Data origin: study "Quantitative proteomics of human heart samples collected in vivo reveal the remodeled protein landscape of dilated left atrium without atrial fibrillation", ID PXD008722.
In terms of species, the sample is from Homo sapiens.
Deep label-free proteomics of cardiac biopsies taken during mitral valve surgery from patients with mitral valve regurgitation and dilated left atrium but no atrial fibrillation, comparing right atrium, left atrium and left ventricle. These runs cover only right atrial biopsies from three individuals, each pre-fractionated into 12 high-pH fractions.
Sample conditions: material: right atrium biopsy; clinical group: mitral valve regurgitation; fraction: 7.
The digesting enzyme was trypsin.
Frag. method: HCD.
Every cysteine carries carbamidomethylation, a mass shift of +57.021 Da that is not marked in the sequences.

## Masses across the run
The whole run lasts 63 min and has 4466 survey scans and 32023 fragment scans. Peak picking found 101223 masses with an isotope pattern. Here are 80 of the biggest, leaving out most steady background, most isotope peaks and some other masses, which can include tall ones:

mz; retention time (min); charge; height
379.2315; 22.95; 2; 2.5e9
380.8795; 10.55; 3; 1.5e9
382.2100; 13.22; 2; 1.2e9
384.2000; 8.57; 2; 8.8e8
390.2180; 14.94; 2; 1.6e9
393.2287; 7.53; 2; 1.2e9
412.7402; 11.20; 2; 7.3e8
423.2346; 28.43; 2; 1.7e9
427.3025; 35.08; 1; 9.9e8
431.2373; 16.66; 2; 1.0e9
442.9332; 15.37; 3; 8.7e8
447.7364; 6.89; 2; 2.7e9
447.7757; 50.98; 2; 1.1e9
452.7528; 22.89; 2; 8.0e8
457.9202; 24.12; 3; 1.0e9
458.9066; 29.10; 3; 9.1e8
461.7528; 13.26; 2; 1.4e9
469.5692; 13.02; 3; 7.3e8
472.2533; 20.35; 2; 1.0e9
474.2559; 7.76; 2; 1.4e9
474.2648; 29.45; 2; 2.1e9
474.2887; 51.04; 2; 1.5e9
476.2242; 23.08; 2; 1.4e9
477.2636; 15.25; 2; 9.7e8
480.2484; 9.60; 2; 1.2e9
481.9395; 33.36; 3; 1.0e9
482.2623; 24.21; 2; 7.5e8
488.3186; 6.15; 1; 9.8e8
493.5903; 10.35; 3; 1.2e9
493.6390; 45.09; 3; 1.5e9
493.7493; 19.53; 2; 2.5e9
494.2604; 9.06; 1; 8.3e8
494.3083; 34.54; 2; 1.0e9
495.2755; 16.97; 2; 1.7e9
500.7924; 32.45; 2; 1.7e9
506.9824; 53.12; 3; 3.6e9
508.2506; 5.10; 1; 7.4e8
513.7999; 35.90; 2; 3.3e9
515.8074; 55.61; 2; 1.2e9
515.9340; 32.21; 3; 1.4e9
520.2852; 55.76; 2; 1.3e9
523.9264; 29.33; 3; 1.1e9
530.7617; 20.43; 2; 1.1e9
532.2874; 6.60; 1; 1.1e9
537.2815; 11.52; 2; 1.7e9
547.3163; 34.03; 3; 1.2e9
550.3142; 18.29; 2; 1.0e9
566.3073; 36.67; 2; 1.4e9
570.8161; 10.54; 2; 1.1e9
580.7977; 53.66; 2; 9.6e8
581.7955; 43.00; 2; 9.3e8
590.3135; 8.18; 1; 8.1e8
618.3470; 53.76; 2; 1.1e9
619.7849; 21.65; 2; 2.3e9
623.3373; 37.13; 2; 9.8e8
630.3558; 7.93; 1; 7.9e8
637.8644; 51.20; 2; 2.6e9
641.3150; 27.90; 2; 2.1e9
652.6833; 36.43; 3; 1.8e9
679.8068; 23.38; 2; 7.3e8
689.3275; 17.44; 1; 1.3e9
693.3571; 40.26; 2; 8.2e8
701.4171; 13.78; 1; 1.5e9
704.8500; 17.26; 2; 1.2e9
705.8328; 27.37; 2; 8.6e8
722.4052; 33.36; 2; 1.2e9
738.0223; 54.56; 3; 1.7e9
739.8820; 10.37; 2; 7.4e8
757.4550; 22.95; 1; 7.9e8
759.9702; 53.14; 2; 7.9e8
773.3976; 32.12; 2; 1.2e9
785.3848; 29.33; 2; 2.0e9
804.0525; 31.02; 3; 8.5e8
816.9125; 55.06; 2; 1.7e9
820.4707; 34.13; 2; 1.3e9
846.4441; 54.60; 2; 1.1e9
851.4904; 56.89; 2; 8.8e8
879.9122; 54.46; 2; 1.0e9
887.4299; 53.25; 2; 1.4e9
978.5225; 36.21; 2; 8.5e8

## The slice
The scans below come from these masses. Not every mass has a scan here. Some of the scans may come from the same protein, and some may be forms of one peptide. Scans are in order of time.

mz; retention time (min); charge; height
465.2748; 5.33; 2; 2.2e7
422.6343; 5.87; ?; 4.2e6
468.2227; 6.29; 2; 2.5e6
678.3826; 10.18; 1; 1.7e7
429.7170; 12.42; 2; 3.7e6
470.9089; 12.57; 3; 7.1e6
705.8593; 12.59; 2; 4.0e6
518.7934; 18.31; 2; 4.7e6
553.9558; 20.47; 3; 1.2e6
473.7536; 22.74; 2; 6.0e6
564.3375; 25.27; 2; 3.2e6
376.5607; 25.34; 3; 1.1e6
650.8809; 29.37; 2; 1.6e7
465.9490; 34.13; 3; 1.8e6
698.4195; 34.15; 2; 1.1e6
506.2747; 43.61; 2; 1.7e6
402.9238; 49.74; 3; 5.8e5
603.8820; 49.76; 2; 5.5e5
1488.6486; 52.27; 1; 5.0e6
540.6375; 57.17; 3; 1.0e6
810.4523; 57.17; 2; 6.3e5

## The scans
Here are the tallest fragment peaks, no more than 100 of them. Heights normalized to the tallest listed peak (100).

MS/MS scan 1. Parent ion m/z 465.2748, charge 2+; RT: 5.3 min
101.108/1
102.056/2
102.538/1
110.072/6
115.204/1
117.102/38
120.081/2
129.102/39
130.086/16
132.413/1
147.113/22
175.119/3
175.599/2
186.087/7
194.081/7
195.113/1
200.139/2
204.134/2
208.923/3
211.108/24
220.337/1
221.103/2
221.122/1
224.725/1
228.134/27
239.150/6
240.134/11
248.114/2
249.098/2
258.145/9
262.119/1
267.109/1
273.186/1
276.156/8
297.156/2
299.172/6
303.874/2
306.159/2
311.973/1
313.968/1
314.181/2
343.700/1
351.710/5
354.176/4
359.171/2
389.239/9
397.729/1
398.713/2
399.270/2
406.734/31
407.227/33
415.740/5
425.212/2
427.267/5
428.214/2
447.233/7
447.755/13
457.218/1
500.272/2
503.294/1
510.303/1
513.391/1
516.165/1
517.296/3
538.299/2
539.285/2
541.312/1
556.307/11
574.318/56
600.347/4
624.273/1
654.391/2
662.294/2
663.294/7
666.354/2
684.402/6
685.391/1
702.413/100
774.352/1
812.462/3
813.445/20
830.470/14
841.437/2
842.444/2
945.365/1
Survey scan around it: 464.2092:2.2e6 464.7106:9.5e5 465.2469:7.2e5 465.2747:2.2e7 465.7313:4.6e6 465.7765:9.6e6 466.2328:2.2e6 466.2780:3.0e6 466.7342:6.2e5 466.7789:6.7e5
Ranked matches:
1. VQKGQLEK - high
From: Translation initiation factor IF-2, mitochondrial (MTIF2, P46199)
Annotation:
147.113: y1 +K
276.156: y2 +E
389.239: y3 +L
517.296: y4 +Q
574.318: y5 +G
702.413: y6 +K
351.710: y6²⁺
830.470: y7 +Q
415.740: y7²⁺
228.134: b2 +VQ
541.312: b5 +KGQ
654.391: b6 +L
129.102: y1-H2O
130.086: y1-NH3
258.145: y2-H2O
500.272: y4-NH3
556.307: y5-H2O
684.402: y6-H2O
685.391: y6-NH3
812.462: y7-H2O
813.445: y7-NH3
406.734: y7-H2O²⁺
407.227: y7-NH3²⁺
211.108: b2-NH3
200.139: a2
186.087: int(GQ)
299.172: int(GQL)
314.181: int(QKG)
427.267: int(KGQL)
428.214: int(GQLE)
101.108: imm(K)
102.056: imm(E)

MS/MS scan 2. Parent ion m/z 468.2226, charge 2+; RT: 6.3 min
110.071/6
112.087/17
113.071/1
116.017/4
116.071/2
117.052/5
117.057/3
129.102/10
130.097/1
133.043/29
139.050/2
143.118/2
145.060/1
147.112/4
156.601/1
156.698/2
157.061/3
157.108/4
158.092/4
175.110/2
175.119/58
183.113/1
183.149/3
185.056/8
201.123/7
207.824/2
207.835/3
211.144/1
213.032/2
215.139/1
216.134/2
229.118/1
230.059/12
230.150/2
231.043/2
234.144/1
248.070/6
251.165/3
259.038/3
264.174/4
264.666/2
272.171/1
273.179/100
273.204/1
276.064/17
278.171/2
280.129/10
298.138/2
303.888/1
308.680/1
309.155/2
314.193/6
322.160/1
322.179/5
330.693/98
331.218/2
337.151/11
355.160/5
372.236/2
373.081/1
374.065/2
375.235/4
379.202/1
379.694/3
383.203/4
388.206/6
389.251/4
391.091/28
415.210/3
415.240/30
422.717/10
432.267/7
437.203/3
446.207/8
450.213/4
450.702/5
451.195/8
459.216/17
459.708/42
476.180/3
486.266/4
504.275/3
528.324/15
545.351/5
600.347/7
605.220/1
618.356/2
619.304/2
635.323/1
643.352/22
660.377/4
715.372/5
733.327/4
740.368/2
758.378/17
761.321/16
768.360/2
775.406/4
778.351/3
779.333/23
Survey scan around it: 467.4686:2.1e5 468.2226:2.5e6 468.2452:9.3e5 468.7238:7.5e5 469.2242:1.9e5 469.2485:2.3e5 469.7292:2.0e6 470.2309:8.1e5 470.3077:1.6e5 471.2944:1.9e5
Ranked matches:
1. CDDLTRR - high
From: Probable ATP-dependent RNA helicase DDX17 (DDX17, Q92841)
Annotation:
175.119: y1 +R
331.218: y2 +R
432.267: y3 +T
545.351: y4 +L
273.179: y4²⁺
660.377: y5 +D
330.693: y5²⁺
775.406: y6 +D
388.206: y6²⁺
276.064: b2 +CD
391.091: b3 +D
605.220: b5 +LT
761.321: b6 +R
157.108: y1-H2O
158.092: y1-NH3
314.193: y2-NH3
415.240: y3-NH3
528.324: y4-NH3
264.174: y4-H2O²⁺
264.666: y4-NH3²⁺
643.352: y5-NH3
322.179: y5-NH3²⁺
758.378: y6-NH3
379.202: y6-H2O²⁺
379.694: y6-NH3²⁺
373.081: b3-H2O
133.043: a1
248.070: a2
733.327: a6
459.216: precursor-H2O²⁺
459.708: precursor-NH3²⁺
201.123: int(DL-CO)
215.139: int(LT)
229.118: int(DL)
486.266: int(DLTR)
112.087: imm(R-NH3)

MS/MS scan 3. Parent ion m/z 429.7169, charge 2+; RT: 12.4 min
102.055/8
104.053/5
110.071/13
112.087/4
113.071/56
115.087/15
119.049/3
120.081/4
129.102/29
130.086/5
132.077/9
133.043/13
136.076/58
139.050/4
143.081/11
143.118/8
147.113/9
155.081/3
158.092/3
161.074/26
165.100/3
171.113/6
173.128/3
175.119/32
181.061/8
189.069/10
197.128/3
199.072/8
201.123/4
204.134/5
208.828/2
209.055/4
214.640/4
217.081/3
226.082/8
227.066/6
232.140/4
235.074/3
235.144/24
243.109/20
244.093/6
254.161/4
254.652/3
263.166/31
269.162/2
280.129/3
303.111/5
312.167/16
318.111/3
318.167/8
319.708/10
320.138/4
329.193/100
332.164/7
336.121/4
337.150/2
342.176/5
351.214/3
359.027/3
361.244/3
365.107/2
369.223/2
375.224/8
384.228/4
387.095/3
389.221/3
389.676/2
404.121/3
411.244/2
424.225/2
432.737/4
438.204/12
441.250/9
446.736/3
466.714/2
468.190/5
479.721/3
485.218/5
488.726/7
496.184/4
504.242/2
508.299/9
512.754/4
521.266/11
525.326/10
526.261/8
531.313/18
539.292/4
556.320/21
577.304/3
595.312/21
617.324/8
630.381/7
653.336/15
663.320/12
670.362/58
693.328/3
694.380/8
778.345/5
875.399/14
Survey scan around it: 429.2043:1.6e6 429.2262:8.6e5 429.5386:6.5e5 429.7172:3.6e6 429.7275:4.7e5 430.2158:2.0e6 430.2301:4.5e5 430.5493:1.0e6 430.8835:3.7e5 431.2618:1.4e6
Ranked matches:
1. GMNQVPGR - fairly high
From: WD repeat-containing protein 91 (WDR91, A4D1P6)
Annotation:
175.119: y1 +R
232.140: y2 +G
329.193: y3 +P
556.320: y5 +QV
670.362: y6 +N
189.069: b2 +GM
303.111: b3 +N
158.092: y1-NH3
312.167: y3-NH3
539.292: y5-NH3
653.336: y6-NH3
161.074: a2
342.176: int(NQV)
104.053: imm(M)
112.087: imm(R-NH3)

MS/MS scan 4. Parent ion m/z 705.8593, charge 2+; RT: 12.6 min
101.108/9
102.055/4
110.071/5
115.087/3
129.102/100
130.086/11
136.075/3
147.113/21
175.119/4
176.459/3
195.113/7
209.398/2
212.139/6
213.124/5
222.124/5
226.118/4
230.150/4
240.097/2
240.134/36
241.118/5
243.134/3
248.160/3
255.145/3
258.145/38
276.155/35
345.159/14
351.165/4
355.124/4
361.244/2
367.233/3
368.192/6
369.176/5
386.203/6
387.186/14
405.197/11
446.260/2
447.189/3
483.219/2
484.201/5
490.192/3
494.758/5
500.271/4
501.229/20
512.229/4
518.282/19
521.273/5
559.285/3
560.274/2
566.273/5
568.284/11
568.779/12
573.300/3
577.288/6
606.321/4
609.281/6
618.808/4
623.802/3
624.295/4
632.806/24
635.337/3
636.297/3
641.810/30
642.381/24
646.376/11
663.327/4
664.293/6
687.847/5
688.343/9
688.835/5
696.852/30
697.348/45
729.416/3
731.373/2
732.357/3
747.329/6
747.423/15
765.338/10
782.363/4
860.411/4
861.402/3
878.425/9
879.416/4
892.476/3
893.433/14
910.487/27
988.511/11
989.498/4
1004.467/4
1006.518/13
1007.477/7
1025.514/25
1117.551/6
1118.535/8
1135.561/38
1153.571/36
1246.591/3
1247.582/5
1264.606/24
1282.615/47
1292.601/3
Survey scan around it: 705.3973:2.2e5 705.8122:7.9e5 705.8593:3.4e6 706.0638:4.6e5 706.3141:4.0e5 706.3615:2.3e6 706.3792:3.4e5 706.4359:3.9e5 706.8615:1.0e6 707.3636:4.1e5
Ranked matches:
1. KEQDYTKLEEK - high
From: Early endosome antigen 1 (EEA1, Q15075)
Annotation:
147.113: y1 +K
276.155: y2 +E
405.197: y3 +E
518.282: y4 +L
646.376: y5 +K
747.423: y6 +T
910.487: y7 +Y
1025.514: y8 +D
1153.571: y9 +Q
577.288: y9²⁺
1282.615: y10 +E
641.810: y10²⁺
258.145: b2 +KE
386.203: b3 +Q
501.229: b4 +D
664.293: b5 +Y
765.338: b6 +T
893.433: b7 +K
1006.518: b8 +L
1135.561: b9 +E
568.284: b9²⁺
1264.606: b10 +E
632.806: b10²⁺
129.102: y1-H2O
130.086: y1-NH3
387.186: y3-H2O
500.271: y4-H2O
729.416: y6-H2O
892.476: y7-H2O
568.779: y9-NH3²⁺
240.134: b2-H2O
241.118: b2-NH3
368.192: b3-H2O
369.176: b3-NH3
483.219: b4-H2O
484.201: b4-NH3
747.329: b6-H2O
988.511: b8-H2O
989.498: b8-NH3
494.758: b8-H2O²⁺
1117.551: b9-H2O
1118.535: b9-NH3
1246.591: b10-H2O
1247.582: b10-NH3
623.802: b10-H2O²⁺
624.295: b10-NH3²⁺
101.108: a1
230.150: a2
636.297: a5
696.852: precursor-H2O²⁺
697.348: precursor-NH3²⁺
243.134: int(LE)
102.055: imm(E)
136.075: imm(Y)

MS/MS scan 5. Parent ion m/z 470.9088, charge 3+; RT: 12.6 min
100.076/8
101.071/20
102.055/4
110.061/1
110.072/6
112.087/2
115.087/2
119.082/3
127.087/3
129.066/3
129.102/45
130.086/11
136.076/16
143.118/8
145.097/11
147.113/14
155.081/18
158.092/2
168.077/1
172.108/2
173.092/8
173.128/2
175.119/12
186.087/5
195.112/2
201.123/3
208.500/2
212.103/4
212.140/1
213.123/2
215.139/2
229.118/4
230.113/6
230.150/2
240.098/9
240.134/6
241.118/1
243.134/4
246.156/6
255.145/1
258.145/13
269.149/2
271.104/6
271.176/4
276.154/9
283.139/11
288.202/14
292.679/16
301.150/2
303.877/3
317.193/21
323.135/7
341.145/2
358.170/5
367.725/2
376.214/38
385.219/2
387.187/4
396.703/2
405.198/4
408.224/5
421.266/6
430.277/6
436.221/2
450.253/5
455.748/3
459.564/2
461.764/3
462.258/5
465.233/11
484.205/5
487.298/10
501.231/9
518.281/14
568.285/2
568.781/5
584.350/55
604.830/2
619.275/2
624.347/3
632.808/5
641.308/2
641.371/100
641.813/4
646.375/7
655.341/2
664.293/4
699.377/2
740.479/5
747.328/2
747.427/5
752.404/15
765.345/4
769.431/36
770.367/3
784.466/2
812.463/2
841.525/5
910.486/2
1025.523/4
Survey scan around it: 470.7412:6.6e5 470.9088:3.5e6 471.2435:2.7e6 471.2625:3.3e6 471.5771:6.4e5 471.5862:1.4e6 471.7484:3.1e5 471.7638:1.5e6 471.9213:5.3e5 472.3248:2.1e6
The same neutral mass as scan 4, at another charge and at about the same time. The peaks in common include that scan's y2, y3, y4, y5, y6, y7, y8 and y10²⁺.
Ranked matches:
1. KEQDYTKLEEK - high
From: Early endosome antigen 1 (EEA1, Q15075)
Annotation:
147.113: y1 +K
276.154: y2 +E
405.198: y3 +E
518.281: y4 +L
646.375: y5 +K
747.427: y6 +T
910.486: y7 +Y
455.748: y7²⁺
1025.523: y8 +D
641.813: y10²⁺ +EQ
258.145: b2 +KE
501.231: b4 +QD
664.293: b5 +Y
765.345: b6 +T
568.285: b9²⁺ +KLE
632.808: b10²⁺ +E
129.102: y1-H2O
130.086: y1-NH3
387.187: y3-H2O
568.781: y9-NH3²⁺
240.134: b2-H2O
241.118: b2-NH3
484.205: b4-NH3
747.328: b6-H2O
230.150: a2
465.233: precursor-NH3³⁺
101.071: imm(Q)
102.055: imm(E)
136.076: imm(Y)

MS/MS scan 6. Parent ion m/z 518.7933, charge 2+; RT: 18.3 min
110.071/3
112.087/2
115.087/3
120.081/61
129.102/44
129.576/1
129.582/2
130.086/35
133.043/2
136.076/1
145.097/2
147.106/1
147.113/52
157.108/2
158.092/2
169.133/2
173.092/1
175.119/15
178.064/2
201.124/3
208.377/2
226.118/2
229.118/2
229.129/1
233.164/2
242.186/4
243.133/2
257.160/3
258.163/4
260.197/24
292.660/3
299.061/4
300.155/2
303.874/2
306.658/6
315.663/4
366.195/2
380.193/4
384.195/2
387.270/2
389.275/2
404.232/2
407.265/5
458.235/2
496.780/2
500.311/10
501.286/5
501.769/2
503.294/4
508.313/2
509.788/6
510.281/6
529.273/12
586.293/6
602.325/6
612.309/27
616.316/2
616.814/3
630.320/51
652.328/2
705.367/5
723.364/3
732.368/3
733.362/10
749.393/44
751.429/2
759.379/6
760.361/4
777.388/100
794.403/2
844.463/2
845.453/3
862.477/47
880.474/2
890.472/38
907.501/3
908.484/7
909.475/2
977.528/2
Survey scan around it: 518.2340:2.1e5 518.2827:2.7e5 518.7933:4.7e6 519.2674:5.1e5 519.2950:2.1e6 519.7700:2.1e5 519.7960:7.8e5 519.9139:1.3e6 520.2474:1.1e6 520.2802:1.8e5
Ranked matches:
1. RETAATFLK - high
From: Nuclear protein localization protein 4 homolog (NPLOC4, Q8TAT6)
Annotation:
147.113: y1 +K
260.197: y2 +L
407.265: y3 +F
508.313: y4 +T
751.429: y7 +TAA
880.474: y8 +E
458.235: b4
529.273: b5 +A
630.320: b6 +T
315.663: b6²⁺
777.388: b7 +F
890.472: b8 +L
129.102: y1-H2O
130.086: y1-NH3
242.186: y2-H2O
612.309: b6-H2O
306.658: b6-H2O²⁺
759.379: b7-H2O
760.361: b7-NH3
380.193: b7-H2O²⁺
602.325: a6
749.393: a7
862.477: a8
509.788: precursor-H2O²⁺
510.281: precursor-NH3²⁺
145.097: int(TA-CO)
173.092: int(TA)
112.087: imm(R-NH3)
120.081: imm(F)

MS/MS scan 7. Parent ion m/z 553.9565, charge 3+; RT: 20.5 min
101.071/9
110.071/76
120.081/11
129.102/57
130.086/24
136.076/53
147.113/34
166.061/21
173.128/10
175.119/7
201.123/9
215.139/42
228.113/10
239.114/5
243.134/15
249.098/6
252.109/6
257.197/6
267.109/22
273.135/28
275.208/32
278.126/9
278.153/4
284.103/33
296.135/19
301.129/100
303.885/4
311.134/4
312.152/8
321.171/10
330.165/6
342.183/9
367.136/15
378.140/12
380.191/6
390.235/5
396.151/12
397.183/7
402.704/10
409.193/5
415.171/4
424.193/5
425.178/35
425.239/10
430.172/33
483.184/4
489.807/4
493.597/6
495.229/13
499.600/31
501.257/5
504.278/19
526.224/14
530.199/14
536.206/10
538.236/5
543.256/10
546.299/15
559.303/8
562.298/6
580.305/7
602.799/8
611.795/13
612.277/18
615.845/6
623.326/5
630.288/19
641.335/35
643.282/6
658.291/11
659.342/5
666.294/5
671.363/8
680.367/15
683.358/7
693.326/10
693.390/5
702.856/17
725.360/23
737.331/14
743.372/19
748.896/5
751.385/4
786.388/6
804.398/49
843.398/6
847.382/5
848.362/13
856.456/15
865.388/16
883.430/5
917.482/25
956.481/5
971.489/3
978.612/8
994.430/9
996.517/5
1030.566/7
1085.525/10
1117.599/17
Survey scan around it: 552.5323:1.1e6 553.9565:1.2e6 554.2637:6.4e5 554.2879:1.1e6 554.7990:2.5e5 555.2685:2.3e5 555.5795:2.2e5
Ranked matches:
1. YHEISIIYHNDKK - high
From: Laminin subunit alpha-4 (LAMA4, Q16363)
Annotation:
147.113: y1 +K
275.208: y2 +K
390.235: y3 +D
504.278: y4 +N
641.335: y5 +H
321.171: y5²⁺
804.398: y6 +Y
402.704: y6²⁺
917.482: y7 +I
1030.566: y8 +I
1117.599: y9 +S
559.303: y9²⁺
615.845: y10²⁺ +I
680.367: y11²⁺ +E
748.896: y12²⁺ +H
499.600: y12³⁺
301.129: b2 +YH
430.172: b3 +E
543.256: b4 +I
630.288: b5 +S
743.372: b6 +I
856.456: b7 +I
693.326: b11²⁺
129.102: y1-H2O
130.086: y1-NH3
257.197: y2-H2O
623.326: y5-H2O
786.388: y6-H2O
671.363: y11-H2O²⁺
612.277: b5-H2O
725.360: b6-H2O
501.257: b8-H2O²⁺
273.135: a2
173.128: int(IS-CO)
201.123: int(IS)
215.139: int(EI-CO)
239.114: int(HE-CO)
243.134: int(EI)
249.098: int(HE-H2O)
252.109: int(HN)
267.109: int(HE)
330.165: int(EIS)
367.136: int(HND)
380.191: int(HEI)
415.171: int(YHN)
495.229: int(HNDK)
530.199: int(YHND)
110.071: imm(H)
136.076: imm(Y)

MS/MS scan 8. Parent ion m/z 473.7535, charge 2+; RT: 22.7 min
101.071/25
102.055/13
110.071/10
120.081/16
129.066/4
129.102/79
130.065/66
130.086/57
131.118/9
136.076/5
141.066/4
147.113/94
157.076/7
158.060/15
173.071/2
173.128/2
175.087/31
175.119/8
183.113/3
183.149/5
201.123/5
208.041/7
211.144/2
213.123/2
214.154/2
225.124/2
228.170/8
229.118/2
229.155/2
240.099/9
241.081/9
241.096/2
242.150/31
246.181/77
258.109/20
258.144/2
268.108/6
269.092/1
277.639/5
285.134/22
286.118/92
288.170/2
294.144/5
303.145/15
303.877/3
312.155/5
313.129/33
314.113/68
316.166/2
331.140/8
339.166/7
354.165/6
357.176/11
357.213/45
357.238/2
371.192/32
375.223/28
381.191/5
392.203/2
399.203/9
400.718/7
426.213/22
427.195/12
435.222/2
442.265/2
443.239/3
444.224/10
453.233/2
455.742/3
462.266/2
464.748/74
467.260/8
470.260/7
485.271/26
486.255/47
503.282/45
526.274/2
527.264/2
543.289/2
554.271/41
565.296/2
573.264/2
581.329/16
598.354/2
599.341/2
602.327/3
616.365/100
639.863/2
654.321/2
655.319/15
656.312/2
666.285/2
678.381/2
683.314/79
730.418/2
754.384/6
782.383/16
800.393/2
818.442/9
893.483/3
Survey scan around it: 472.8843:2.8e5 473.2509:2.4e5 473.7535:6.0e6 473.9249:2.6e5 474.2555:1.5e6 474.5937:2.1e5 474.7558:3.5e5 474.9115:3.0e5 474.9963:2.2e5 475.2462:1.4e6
Ranked matches:
1. QW[Oxidation]LQEVK - fairly high
From: Aspartate aminotransferase, mitochondrial (GOT2, P00505)
Annotation:
147.113: y1 +K
246.181: y2 +V
375.223: y3 +E
503.282: y4 +Q
616.365: y5 +L
818.442: y6 +W[Oxidation]
331.140: b2 +QW[Oxidation]
444.224: b3 +L
800.393: b6 +QEV
129.102: y1-H2O
130.086: y1-NH3
228.170: y2-H2O
229.155: y2-NH3
357.213: y3-H2O
485.271: y4-H2O
486.255: y4-NH3
598.354: y5-H2O
599.341: y5-NH3
400.718: y6-H2O²⁺
313.129: b2-H2O
314.113: b2-NH3
426.213: b3-H2O
427.195: b3-NH3
554.271: b4-H2O
683.314: b5-H2O
782.383: b6-H2O
101.071: a1
303.145: a2
464.748: precursor-H2O²⁺
201.123: int(EV-CO)
214.154: int(LQ-CO)
229.118: int(EV)
240.099: int(QE-H2O)
242.150: int(LQ)
258.109: int(QE)
288.170: int(W[Oxidation]L-CO)
316.166: int(W[Oxidation]L)
339.166: int(QEV-H2O)
357.176: int(QEV)
371.192: int(LQE)
470.260: int(LQEV)
573.264: int(W[Oxidation]LQE)
102.055: imm(E)

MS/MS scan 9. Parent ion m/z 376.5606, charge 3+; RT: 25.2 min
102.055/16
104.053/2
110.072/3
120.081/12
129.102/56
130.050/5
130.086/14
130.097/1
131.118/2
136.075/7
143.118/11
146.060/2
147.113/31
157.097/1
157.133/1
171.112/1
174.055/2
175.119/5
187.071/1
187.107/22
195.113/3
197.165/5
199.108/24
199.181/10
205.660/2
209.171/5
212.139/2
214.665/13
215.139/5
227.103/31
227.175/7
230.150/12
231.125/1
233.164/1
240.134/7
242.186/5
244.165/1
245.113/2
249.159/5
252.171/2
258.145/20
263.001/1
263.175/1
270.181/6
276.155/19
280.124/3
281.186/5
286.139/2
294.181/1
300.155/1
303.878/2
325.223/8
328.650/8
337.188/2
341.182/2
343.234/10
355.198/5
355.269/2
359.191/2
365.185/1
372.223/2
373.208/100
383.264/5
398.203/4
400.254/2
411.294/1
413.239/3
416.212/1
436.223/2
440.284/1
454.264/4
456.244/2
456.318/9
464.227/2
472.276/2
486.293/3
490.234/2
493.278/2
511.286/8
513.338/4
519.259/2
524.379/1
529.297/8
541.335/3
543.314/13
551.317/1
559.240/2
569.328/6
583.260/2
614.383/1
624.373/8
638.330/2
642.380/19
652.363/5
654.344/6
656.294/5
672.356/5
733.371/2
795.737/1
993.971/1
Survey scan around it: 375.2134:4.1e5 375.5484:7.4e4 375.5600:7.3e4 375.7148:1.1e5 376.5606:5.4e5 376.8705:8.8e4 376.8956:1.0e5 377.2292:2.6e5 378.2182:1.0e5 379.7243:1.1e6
Ranked matches:
1. TKLIEGLPEK - high
From: Large ribosomal subunit protein mL37 (MRPL37, Q9BZE1)
Annotation:
147.113: y1 +K
276.155: y2 +E
373.208: y3 +P
187.107: y3²⁺
486.293: y4 +L
543.314: y5 +G
672.356: y6 +E
230.150: b2 +TK
343.234: b3 +L
456.318: b4 +I
642.380: b6 +EG
129.102: y1-H2O
130.086: y1-NH3
258.145: y2-H2O
355.198: y3-H2O
654.344: y6-H2O
212.139: b2-H2O
325.223: b3-H2O
624.373: b6-H2O
614.383: a6
143.118: int(GL-CO)
171.112: int(GL)
187.071: int(EG)
199.108: int(PE-CO)
199.181: int(LI-CO)
227.103: int(PE)
227.175: int(LI)
242.186: int(KL)
300.155: int(IEG)
355.269: int(KLI)
413.239: int(LIEG)
102.055: imm(E)

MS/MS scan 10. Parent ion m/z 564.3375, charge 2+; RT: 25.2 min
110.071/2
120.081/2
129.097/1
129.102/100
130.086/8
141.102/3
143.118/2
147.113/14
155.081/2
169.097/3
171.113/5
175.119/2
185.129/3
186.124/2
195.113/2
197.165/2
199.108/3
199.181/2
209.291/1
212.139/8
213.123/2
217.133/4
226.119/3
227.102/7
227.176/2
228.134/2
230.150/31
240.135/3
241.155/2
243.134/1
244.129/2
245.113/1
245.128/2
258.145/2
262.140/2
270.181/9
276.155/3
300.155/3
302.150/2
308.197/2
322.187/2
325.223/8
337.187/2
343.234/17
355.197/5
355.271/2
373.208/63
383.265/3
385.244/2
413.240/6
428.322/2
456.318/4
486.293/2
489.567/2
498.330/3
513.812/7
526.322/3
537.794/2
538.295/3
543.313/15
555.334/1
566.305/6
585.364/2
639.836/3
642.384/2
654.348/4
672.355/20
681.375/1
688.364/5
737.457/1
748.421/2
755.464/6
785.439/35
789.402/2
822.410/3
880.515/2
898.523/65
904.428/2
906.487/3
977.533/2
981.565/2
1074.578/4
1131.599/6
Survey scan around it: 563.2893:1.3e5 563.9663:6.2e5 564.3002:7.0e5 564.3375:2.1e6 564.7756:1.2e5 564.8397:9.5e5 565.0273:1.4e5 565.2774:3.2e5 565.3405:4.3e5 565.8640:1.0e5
The same neutral mass as scan 9, at another charge and at about the same time. Recurring here: that scan's b4, b6, y1, y2, y3, y4, y5 and y6.
Ranked matches:
1. TKLIEGLPEK - high
From: Large ribosomal subunit protein mL37 (MRPL37, Q9BZE1)
Annotation:
147.113: y1 +K
276.155: y2 +E
373.208: y3 +P
486.293: y4 +L
543.313: y5 +G
672.355: y6 +E
785.439: y7 +I
898.523: y8 +L
513.812: y9²⁺ +K
230.150: b2 +TK
343.234: b3 +L
456.318: b4 +I
585.364: b5 +E
642.384: b6 +G
755.464: b7 +L
981.565: b9 +PE
129.102: y1-H2O
130.086: y1-NH3
258.145: y2-H2O
355.197: y3-H2O
654.348: y6-H2O
880.515: y8-H2O
212.139: b2-H2O
213.123: b2-NH3
325.223: b3-H2O
737.457: b7-H2O
428.322: a4
555.334: precursor-H2O²⁺
199.108: int(PE-CO)
199.181: int(LI-CO)
227.102: int(PE)
227.176: int(LI)
243.134: int(IE)
300.155: int(IEG)
355.271: int(KLI)
413.240: int(LIEG)
Likely co-fragmented peptide: LGGSPFGPAGTGKTESVK (3+, m/z 563.97): b2 171.113, b3 228.134, y7 748.421, y9 906.487, y11 1074.578, y12 1131.599

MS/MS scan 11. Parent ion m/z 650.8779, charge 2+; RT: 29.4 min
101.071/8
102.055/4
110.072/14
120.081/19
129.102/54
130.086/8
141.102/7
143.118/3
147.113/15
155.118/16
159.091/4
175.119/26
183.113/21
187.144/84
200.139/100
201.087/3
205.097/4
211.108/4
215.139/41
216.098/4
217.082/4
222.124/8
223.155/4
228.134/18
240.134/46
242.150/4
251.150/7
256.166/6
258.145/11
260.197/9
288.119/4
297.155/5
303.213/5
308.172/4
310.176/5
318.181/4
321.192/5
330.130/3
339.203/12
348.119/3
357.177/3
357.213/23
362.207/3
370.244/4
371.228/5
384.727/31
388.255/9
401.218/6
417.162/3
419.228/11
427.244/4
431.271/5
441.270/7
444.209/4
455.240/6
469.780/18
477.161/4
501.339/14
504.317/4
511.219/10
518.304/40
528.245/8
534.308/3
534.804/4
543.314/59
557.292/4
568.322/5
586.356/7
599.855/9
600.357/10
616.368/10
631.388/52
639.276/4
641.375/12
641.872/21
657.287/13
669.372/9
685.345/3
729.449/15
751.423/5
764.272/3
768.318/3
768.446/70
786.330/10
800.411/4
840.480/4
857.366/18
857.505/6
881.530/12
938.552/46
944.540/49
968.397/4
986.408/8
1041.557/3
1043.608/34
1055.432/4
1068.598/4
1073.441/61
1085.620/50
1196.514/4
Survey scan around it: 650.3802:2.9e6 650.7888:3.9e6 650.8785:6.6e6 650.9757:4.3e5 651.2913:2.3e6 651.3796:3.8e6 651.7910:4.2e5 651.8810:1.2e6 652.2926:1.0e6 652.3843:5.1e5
Ranked matches:
1. EKVSQLDIQIK - high
From: Early endosome antigen 1 (EEA1, Q15075)
Annotation:
147.113: y1 +K
260.197: y2 +I
388.255: y3 +Q
501.339: y4 +I
616.368: y5 +D
729.449: y6 +L
857.505: y7 +Q
944.540: y8 +S
1043.608: y9 +V
586.356: y10²⁺ +K
258.145: b2 +EK
357.213: b3 +V
800.411: b7
1041.557: b9 +IQ
129.102: y1-H2O
130.086: y1-NH3
370.244: y3-H2O
371.228: y3-NH3
840.480: y7-NH3
240.134: b2-H2O
339.203: b3-H2O
102.055: a1
641.872: precursor-H2O²⁺
357.177: int(QLD)
444.209: int(SQLD)
101.071: imm(Q)
Likely co-fragmented peptide: TLFGLHLSQKR (2+, m/z 650.38): y1 175.119, b2 215.139, y2 303.213, b3 362.207, b4 419.228, y3 431.271, y4 518.304, y5 631.388, b6 669.372, y6 768.446, y7 881.530, y8 938.552, y9 1085.620

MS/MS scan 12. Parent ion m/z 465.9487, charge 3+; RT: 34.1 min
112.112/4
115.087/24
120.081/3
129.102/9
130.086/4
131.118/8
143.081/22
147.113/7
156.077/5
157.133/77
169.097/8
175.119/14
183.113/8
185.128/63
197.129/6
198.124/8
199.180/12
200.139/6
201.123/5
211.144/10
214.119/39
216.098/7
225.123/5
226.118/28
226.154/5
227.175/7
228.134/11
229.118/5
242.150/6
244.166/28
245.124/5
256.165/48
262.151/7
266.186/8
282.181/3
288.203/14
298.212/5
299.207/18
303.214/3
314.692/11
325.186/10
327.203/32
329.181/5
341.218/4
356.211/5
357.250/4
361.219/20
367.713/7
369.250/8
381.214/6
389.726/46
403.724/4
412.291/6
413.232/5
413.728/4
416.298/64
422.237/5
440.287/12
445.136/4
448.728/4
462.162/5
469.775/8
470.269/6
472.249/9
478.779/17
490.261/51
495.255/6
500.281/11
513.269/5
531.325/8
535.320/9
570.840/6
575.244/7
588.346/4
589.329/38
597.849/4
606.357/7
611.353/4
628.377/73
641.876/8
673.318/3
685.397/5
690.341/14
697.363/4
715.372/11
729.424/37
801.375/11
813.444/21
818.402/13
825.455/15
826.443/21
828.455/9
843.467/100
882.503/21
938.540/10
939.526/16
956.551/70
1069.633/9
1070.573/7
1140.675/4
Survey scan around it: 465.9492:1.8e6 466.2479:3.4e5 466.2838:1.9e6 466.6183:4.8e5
Ranked matches:
1. IAAAILNTPDLRK - high
From: Aspartate aminotransferase, mitochondrial (GOT2, P00505)
Annotation:
147.113: y1 +K
303.214: y2 +R
416.298: y3 +L
531.325: y4 +D
628.377: y5 +P
314.692: y5²⁺
729.424: y6 +T
843.467: y7 +N
422.237: y7²⁺
956.551: y8 +L
478.779: y8²⁺
1069.633: y9 +I
535.320: y9²⁺
1140.675: y10 +A
570.840: y10²⁺
606.357: y11²⁺ +A
641.876: y12²⁺ +A
185.128: b2 +IA
256.165: b3 +A
327.203: b4 +A
440.287: b5 +I
129.102: y1-H2O
130.086: y1-NH3
200.139: y3-NH3²⁺
611.353: y5-NH3
356.211: y6-H2O²⁺
825.455: y7-H2O
826.443: y7-NH3
413.232: y7-H2O²⁺
413.728: y7-NH3²⁺
938.540: y8-H2O
939.526: y8-NH3
469.775: y8-H2O²⁺
470.269: y8-NH3²⁺
597.849: y11-NH3²⁺
157.133: a2
299.207: a4
412.291: a5
115.087: int(AA-CO)
143.081: int(AA)
199.180: int(IL-CO)
201.123: int(DL-CO)
214.119: int(AAA)
216.098: int(NT)
227.175: int(IL)
228.134: int(LN)
229.118: int(DL)
298.212: int(AIL)
329.181: int(LNT)
341.218: int(ILN)
369.250: int(AAIL)

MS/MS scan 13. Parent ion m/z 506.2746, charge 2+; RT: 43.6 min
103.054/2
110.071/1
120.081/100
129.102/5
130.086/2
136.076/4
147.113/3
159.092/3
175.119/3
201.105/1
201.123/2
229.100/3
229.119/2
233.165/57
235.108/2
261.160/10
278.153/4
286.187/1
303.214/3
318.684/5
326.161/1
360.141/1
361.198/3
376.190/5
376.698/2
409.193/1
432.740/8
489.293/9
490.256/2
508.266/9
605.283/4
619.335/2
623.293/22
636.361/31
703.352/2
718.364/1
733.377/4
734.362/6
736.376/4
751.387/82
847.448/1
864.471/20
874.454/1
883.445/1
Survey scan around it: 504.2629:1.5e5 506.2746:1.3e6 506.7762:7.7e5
Ranked matches:
1. FLDFWRK - high
From: Nuclear protein localization protein 4 homolog (NPLOC4, Q8TAT6)
Annotation:
147.113: y1 +K
303.214: y2 +R
489.293: y3 +W
636.361: y4 +F
318.684: y4²⁺
751.387: y5 +D
864.471: y6 +L
432.740: y6²⁺
261.160: b2 +FL
376.190: b3 +D
129.102: y1-H2O
130.086: y1-NH3
286.187: y2-NH3
619.335: y4-NH3
733.377: y5-H2O
734.362: y5-NH3
847.448: y6-NH3
233.165: a2
201.123: int(LD-CO)
229.119: int(LD)
490.256: int(FWR)
605.283: int(DFWR)
120.081: imm(F)
159.092: imm(W)

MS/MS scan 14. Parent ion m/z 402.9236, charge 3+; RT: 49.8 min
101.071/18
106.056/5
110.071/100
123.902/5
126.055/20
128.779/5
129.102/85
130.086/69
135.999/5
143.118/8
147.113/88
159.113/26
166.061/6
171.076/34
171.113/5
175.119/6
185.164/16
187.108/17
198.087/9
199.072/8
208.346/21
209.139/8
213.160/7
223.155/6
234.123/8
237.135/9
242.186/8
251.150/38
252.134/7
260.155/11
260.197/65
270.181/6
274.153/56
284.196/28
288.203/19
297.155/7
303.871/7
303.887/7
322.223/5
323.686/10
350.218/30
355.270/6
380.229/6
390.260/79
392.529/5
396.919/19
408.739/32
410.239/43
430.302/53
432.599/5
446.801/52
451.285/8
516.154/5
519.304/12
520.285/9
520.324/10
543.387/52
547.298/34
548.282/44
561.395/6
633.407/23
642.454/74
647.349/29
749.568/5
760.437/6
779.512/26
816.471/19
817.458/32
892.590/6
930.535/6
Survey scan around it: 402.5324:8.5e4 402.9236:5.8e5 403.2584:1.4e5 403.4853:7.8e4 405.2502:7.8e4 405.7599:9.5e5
Ranked matches:
1. QSVLHVLGILK - high
From: NFX1-type zinc finger-containing protein 1 (ZNFX1, Q9P2E3)
Annotation:
147.113: y1 +K
260.197: y2 +L
430.302: y4 +GI
543.387: y5 +L
642.454: y6 +V
779.512: y7 +H
390.260: y7²⁺
892.590: y8 +L
446.801: y8²⁺
129.102: y1-H2O
130.086: y1-NH3
242.186: y2-H2O
355.270: y3-H2O
198.087: b2-H2O
199.072: b2-NH3
297.155: b3-H2O
410.239: b4-H2O
547.298: b5-H2O
548.282: b5-NH3
274.153: b5-H2O²⁺
647.349: b6-NH3
323.686: b6-H2O²⁺
760.437: b7-NH3
380.229: b7-H2O²⁺
816.471: b8-H2O
817.458: b8-NH3
408.739: b8-H2O²⁺
930.535: b9-NH3
101.071: a1
396.919: precursor-H2O³⁺
143.118: int(LG-CO)
159.113: int(SV-CO)
171.113: int(LG)
185.164: int(VL-CO)
187.108: int(SV)
209.139: int(HV-CO)
213.160: int(VL)
223.155: int(LH-CO)
237.135: int(HV)
251.150: int(LH)
270.181: int(VLG)
284.196: int(LGI)
350.218: int(VLH)
110.071: imm(H)

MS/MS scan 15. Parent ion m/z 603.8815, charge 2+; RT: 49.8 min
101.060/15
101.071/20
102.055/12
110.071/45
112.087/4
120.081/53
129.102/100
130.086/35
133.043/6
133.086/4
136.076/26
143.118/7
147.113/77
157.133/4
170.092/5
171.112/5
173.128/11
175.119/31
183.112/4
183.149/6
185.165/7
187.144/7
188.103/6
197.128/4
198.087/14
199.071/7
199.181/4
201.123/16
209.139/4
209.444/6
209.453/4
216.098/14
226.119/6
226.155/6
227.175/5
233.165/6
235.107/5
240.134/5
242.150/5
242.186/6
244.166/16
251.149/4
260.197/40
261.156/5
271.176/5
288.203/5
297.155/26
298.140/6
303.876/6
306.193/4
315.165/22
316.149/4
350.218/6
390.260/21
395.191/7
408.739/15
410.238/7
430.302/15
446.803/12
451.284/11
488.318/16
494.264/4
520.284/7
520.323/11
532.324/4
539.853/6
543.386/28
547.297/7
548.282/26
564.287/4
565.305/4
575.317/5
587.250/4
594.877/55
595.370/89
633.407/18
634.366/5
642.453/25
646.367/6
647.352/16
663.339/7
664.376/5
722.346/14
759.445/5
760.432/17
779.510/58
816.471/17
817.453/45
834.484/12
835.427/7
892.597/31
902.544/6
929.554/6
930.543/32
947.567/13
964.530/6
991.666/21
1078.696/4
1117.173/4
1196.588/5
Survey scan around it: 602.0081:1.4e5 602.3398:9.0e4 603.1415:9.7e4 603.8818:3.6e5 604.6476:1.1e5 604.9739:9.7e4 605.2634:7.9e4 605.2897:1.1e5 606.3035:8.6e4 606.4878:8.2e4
Same neutral mass as scan 14, at another charge and at about the same time. Shared peaks include scan 14's y2, y4, y5, y6, y7, y7²⁺, y8 and y8²⁺.
Ranked matches:
1. QSVLHVLGILK - high
From: NFX1-type zinc finger-containing protein 1 (ZNFX1, Q9P2E3)
Annotation:
147.113: y1 +K
260.197: y2 +L
430.302: y4 +GI
543.386: y5 +L
642.453: y6 +V
779.510: y7 +H
390.260: y7²⁺
892.597: y8 +L
446.803: y8²⁺
991.666: y9 +V
1078.696: y10 +S
539.853: y10²⁺
216.098: b2 +QS
315.165: b3 +V
565.305: b5 +LH
664.376: b6 +V
834.484: b8 +LG
947.567: b9 +I
129.102: y1-H2O
130.086: y1-NH3
242.186: y2-H2O
198.087: b2-H2O
199.071: b2-NH3
297.155: b3-H2O
298.140: b3-NH3
410.238: b4-H2O
547.297: b5-H2O
548.282: b5-NH3
646.367: b6-H2O
647.352: b6-NH3
759.445: b7-H2O
760.432: b7-NH3
816.471: b8-H2O
817.453: b8-NH3
408.739: b8-H2O²⁺
929.554: b9-H2O
930.543: b9-NH3
101.071: a1
188.103: a2
594.877: precursor-H2O²⁺
595.370: precursor-NH3²⁺
143.118: int(LG-CO)
171.112: int(LG)
199.181: int(IL-CO)
227.175: int(IL)
251.149: int(LH)
350.218: int(VLH)
110.071: imm(H)

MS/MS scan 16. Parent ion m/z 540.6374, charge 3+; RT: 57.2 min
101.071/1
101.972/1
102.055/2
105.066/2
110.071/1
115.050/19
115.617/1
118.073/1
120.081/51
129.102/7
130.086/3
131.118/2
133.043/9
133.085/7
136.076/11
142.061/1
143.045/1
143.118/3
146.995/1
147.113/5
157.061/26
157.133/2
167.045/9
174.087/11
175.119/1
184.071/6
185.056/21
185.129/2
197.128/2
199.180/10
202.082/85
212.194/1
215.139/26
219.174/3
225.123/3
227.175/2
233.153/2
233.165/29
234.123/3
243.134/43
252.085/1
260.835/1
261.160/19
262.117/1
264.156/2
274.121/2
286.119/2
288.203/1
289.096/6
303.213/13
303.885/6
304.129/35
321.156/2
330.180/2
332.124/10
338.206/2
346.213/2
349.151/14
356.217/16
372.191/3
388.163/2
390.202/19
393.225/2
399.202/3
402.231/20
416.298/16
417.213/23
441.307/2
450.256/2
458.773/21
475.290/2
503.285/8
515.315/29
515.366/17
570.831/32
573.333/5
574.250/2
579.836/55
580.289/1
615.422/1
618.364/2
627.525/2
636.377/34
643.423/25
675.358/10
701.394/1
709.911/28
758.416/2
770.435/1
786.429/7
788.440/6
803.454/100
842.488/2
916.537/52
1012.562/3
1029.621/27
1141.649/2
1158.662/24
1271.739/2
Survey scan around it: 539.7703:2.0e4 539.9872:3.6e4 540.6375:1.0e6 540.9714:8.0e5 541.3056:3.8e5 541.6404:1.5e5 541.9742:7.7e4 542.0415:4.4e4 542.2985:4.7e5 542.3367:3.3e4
Ranked matches:
1. SNFLELICQVLRK - high
From: NFX1-type zinc finger-containing protein 1 (ZNFX1, Q9P2E3)
Annotation:
147.113: y1 +K
303.213: y2 +R
416.298: y3 +L
515.366: y4 +V
643.423: y5 +Q
803.454: y6 +C
402.231: y6²⁺
916.537: y7 +I
458.773: y7²⁺
1029.621: y8 +L
515.315: y8²⁺
1158.662: y9 +E
579.836: y9²⁺
1271.739: y10 +L
636.377: y10²⁺
709.911: y11²⁺ +F
202.082: b2 +SN
349.151: b3 +F
129.102: y1-H2O
130.086: y1-NH3
786.429: y6-NH3
450.256: y7-NH3²⁺
570.831: y9-H2O²⁺
701.394: y11-NH3²⁺
758.416: y12-NH3²⁺
184.071: b2-H2O
185.056: b2-NH3
332.124: b3-NH3
574.250: b5-NH3
174.087: a2
321.156: a3
199.180: int(LI-CO)
215.139: int(LE-CO)
225.123: int(LE-H2O)
227.175: int(LI)
233.165: int(FL-CO)
234.123: int(NF-CO)
243.134: int(LE)
261.160: int(FL)
262.117: int(NF)
274.121: int(IC)
289.096: int(CQ)
338.206: int(LEL-H2O)
356.217: int(LEL)
372.191: int(FLE-H2O)
388.163: int(CQV)
390.202: int(FLE)
503.285: int(FLEL)
101.071: imm(Q)
102.055: imm(E)
120.081: imm(F)
133.043: imm(C(cam))

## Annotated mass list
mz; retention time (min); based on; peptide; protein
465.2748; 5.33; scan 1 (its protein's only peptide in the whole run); VQKGQLEK; MTIF2 (rests on one peptide)
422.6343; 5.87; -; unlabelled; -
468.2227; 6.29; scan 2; CDDLTRR; DDX17
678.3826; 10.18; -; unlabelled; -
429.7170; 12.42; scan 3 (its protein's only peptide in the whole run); GMNQVPGR; WDR91 (rests on one peptide)
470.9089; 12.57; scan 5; KEQDYTKLEEK; EEA1
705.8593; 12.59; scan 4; KEQDYTKLEEK; EEA1
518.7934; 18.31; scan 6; RETAATFLK; NPLOC4
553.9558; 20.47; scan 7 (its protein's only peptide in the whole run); YHEISIIYHNDKK; LAMA4 (rests on one peptide)
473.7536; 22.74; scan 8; QW[Oxidation]LQEVK; GOT2
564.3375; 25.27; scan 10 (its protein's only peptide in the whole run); TKLIEGLPEK; MRPL37 (rests on one peptide)
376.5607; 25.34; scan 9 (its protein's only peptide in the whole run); TKLIEGLPEK; MRPL37 (rests on one peptide)
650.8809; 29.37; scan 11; EKVSQLDIQIK; EEA1
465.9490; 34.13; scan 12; IAAAILNTPDLRK; GOT2
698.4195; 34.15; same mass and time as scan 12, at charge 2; IAAAILNTPDLRK; GOT2
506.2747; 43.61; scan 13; FLDFWRK; NPLOC4
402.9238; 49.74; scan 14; QSVLHVLGILK; ZNFX1
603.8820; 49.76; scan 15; QSVLHVLGILK; ZNFX1
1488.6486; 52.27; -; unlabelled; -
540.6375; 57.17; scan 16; SNFLELICQVLRK; ZNFX1
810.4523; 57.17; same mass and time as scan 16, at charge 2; SNFLELICQVLRK; ZNFX1

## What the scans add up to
- Scans 4, 5 and 11: 2 peptides of Early endosome antigen 1 (EEA1, Q15075). These scans cover residues 314-324 and 635-645 of its 1411 residues.
- Scans 6 and 13: 2 peptides of Nuclear protein localization protein 4 homolog (NPLOC4, Q8TAT6). These scans cover residues 23-31 and 237-243 of its 608 residues.
- Scans 8 and 12: 2 peptides of Aspartate aminotransferase, mitochondrial (GOT2, P00505). These scans cover residues 326-345 of its 430 residues.
- Scans 14, 15 and 16: 2 peptides of NFX1-type zinc finger-containing protein 1 (ZNFX1, Q9P2E3). These scans cover residues 181-193 and 202-212 of its 1918 residues.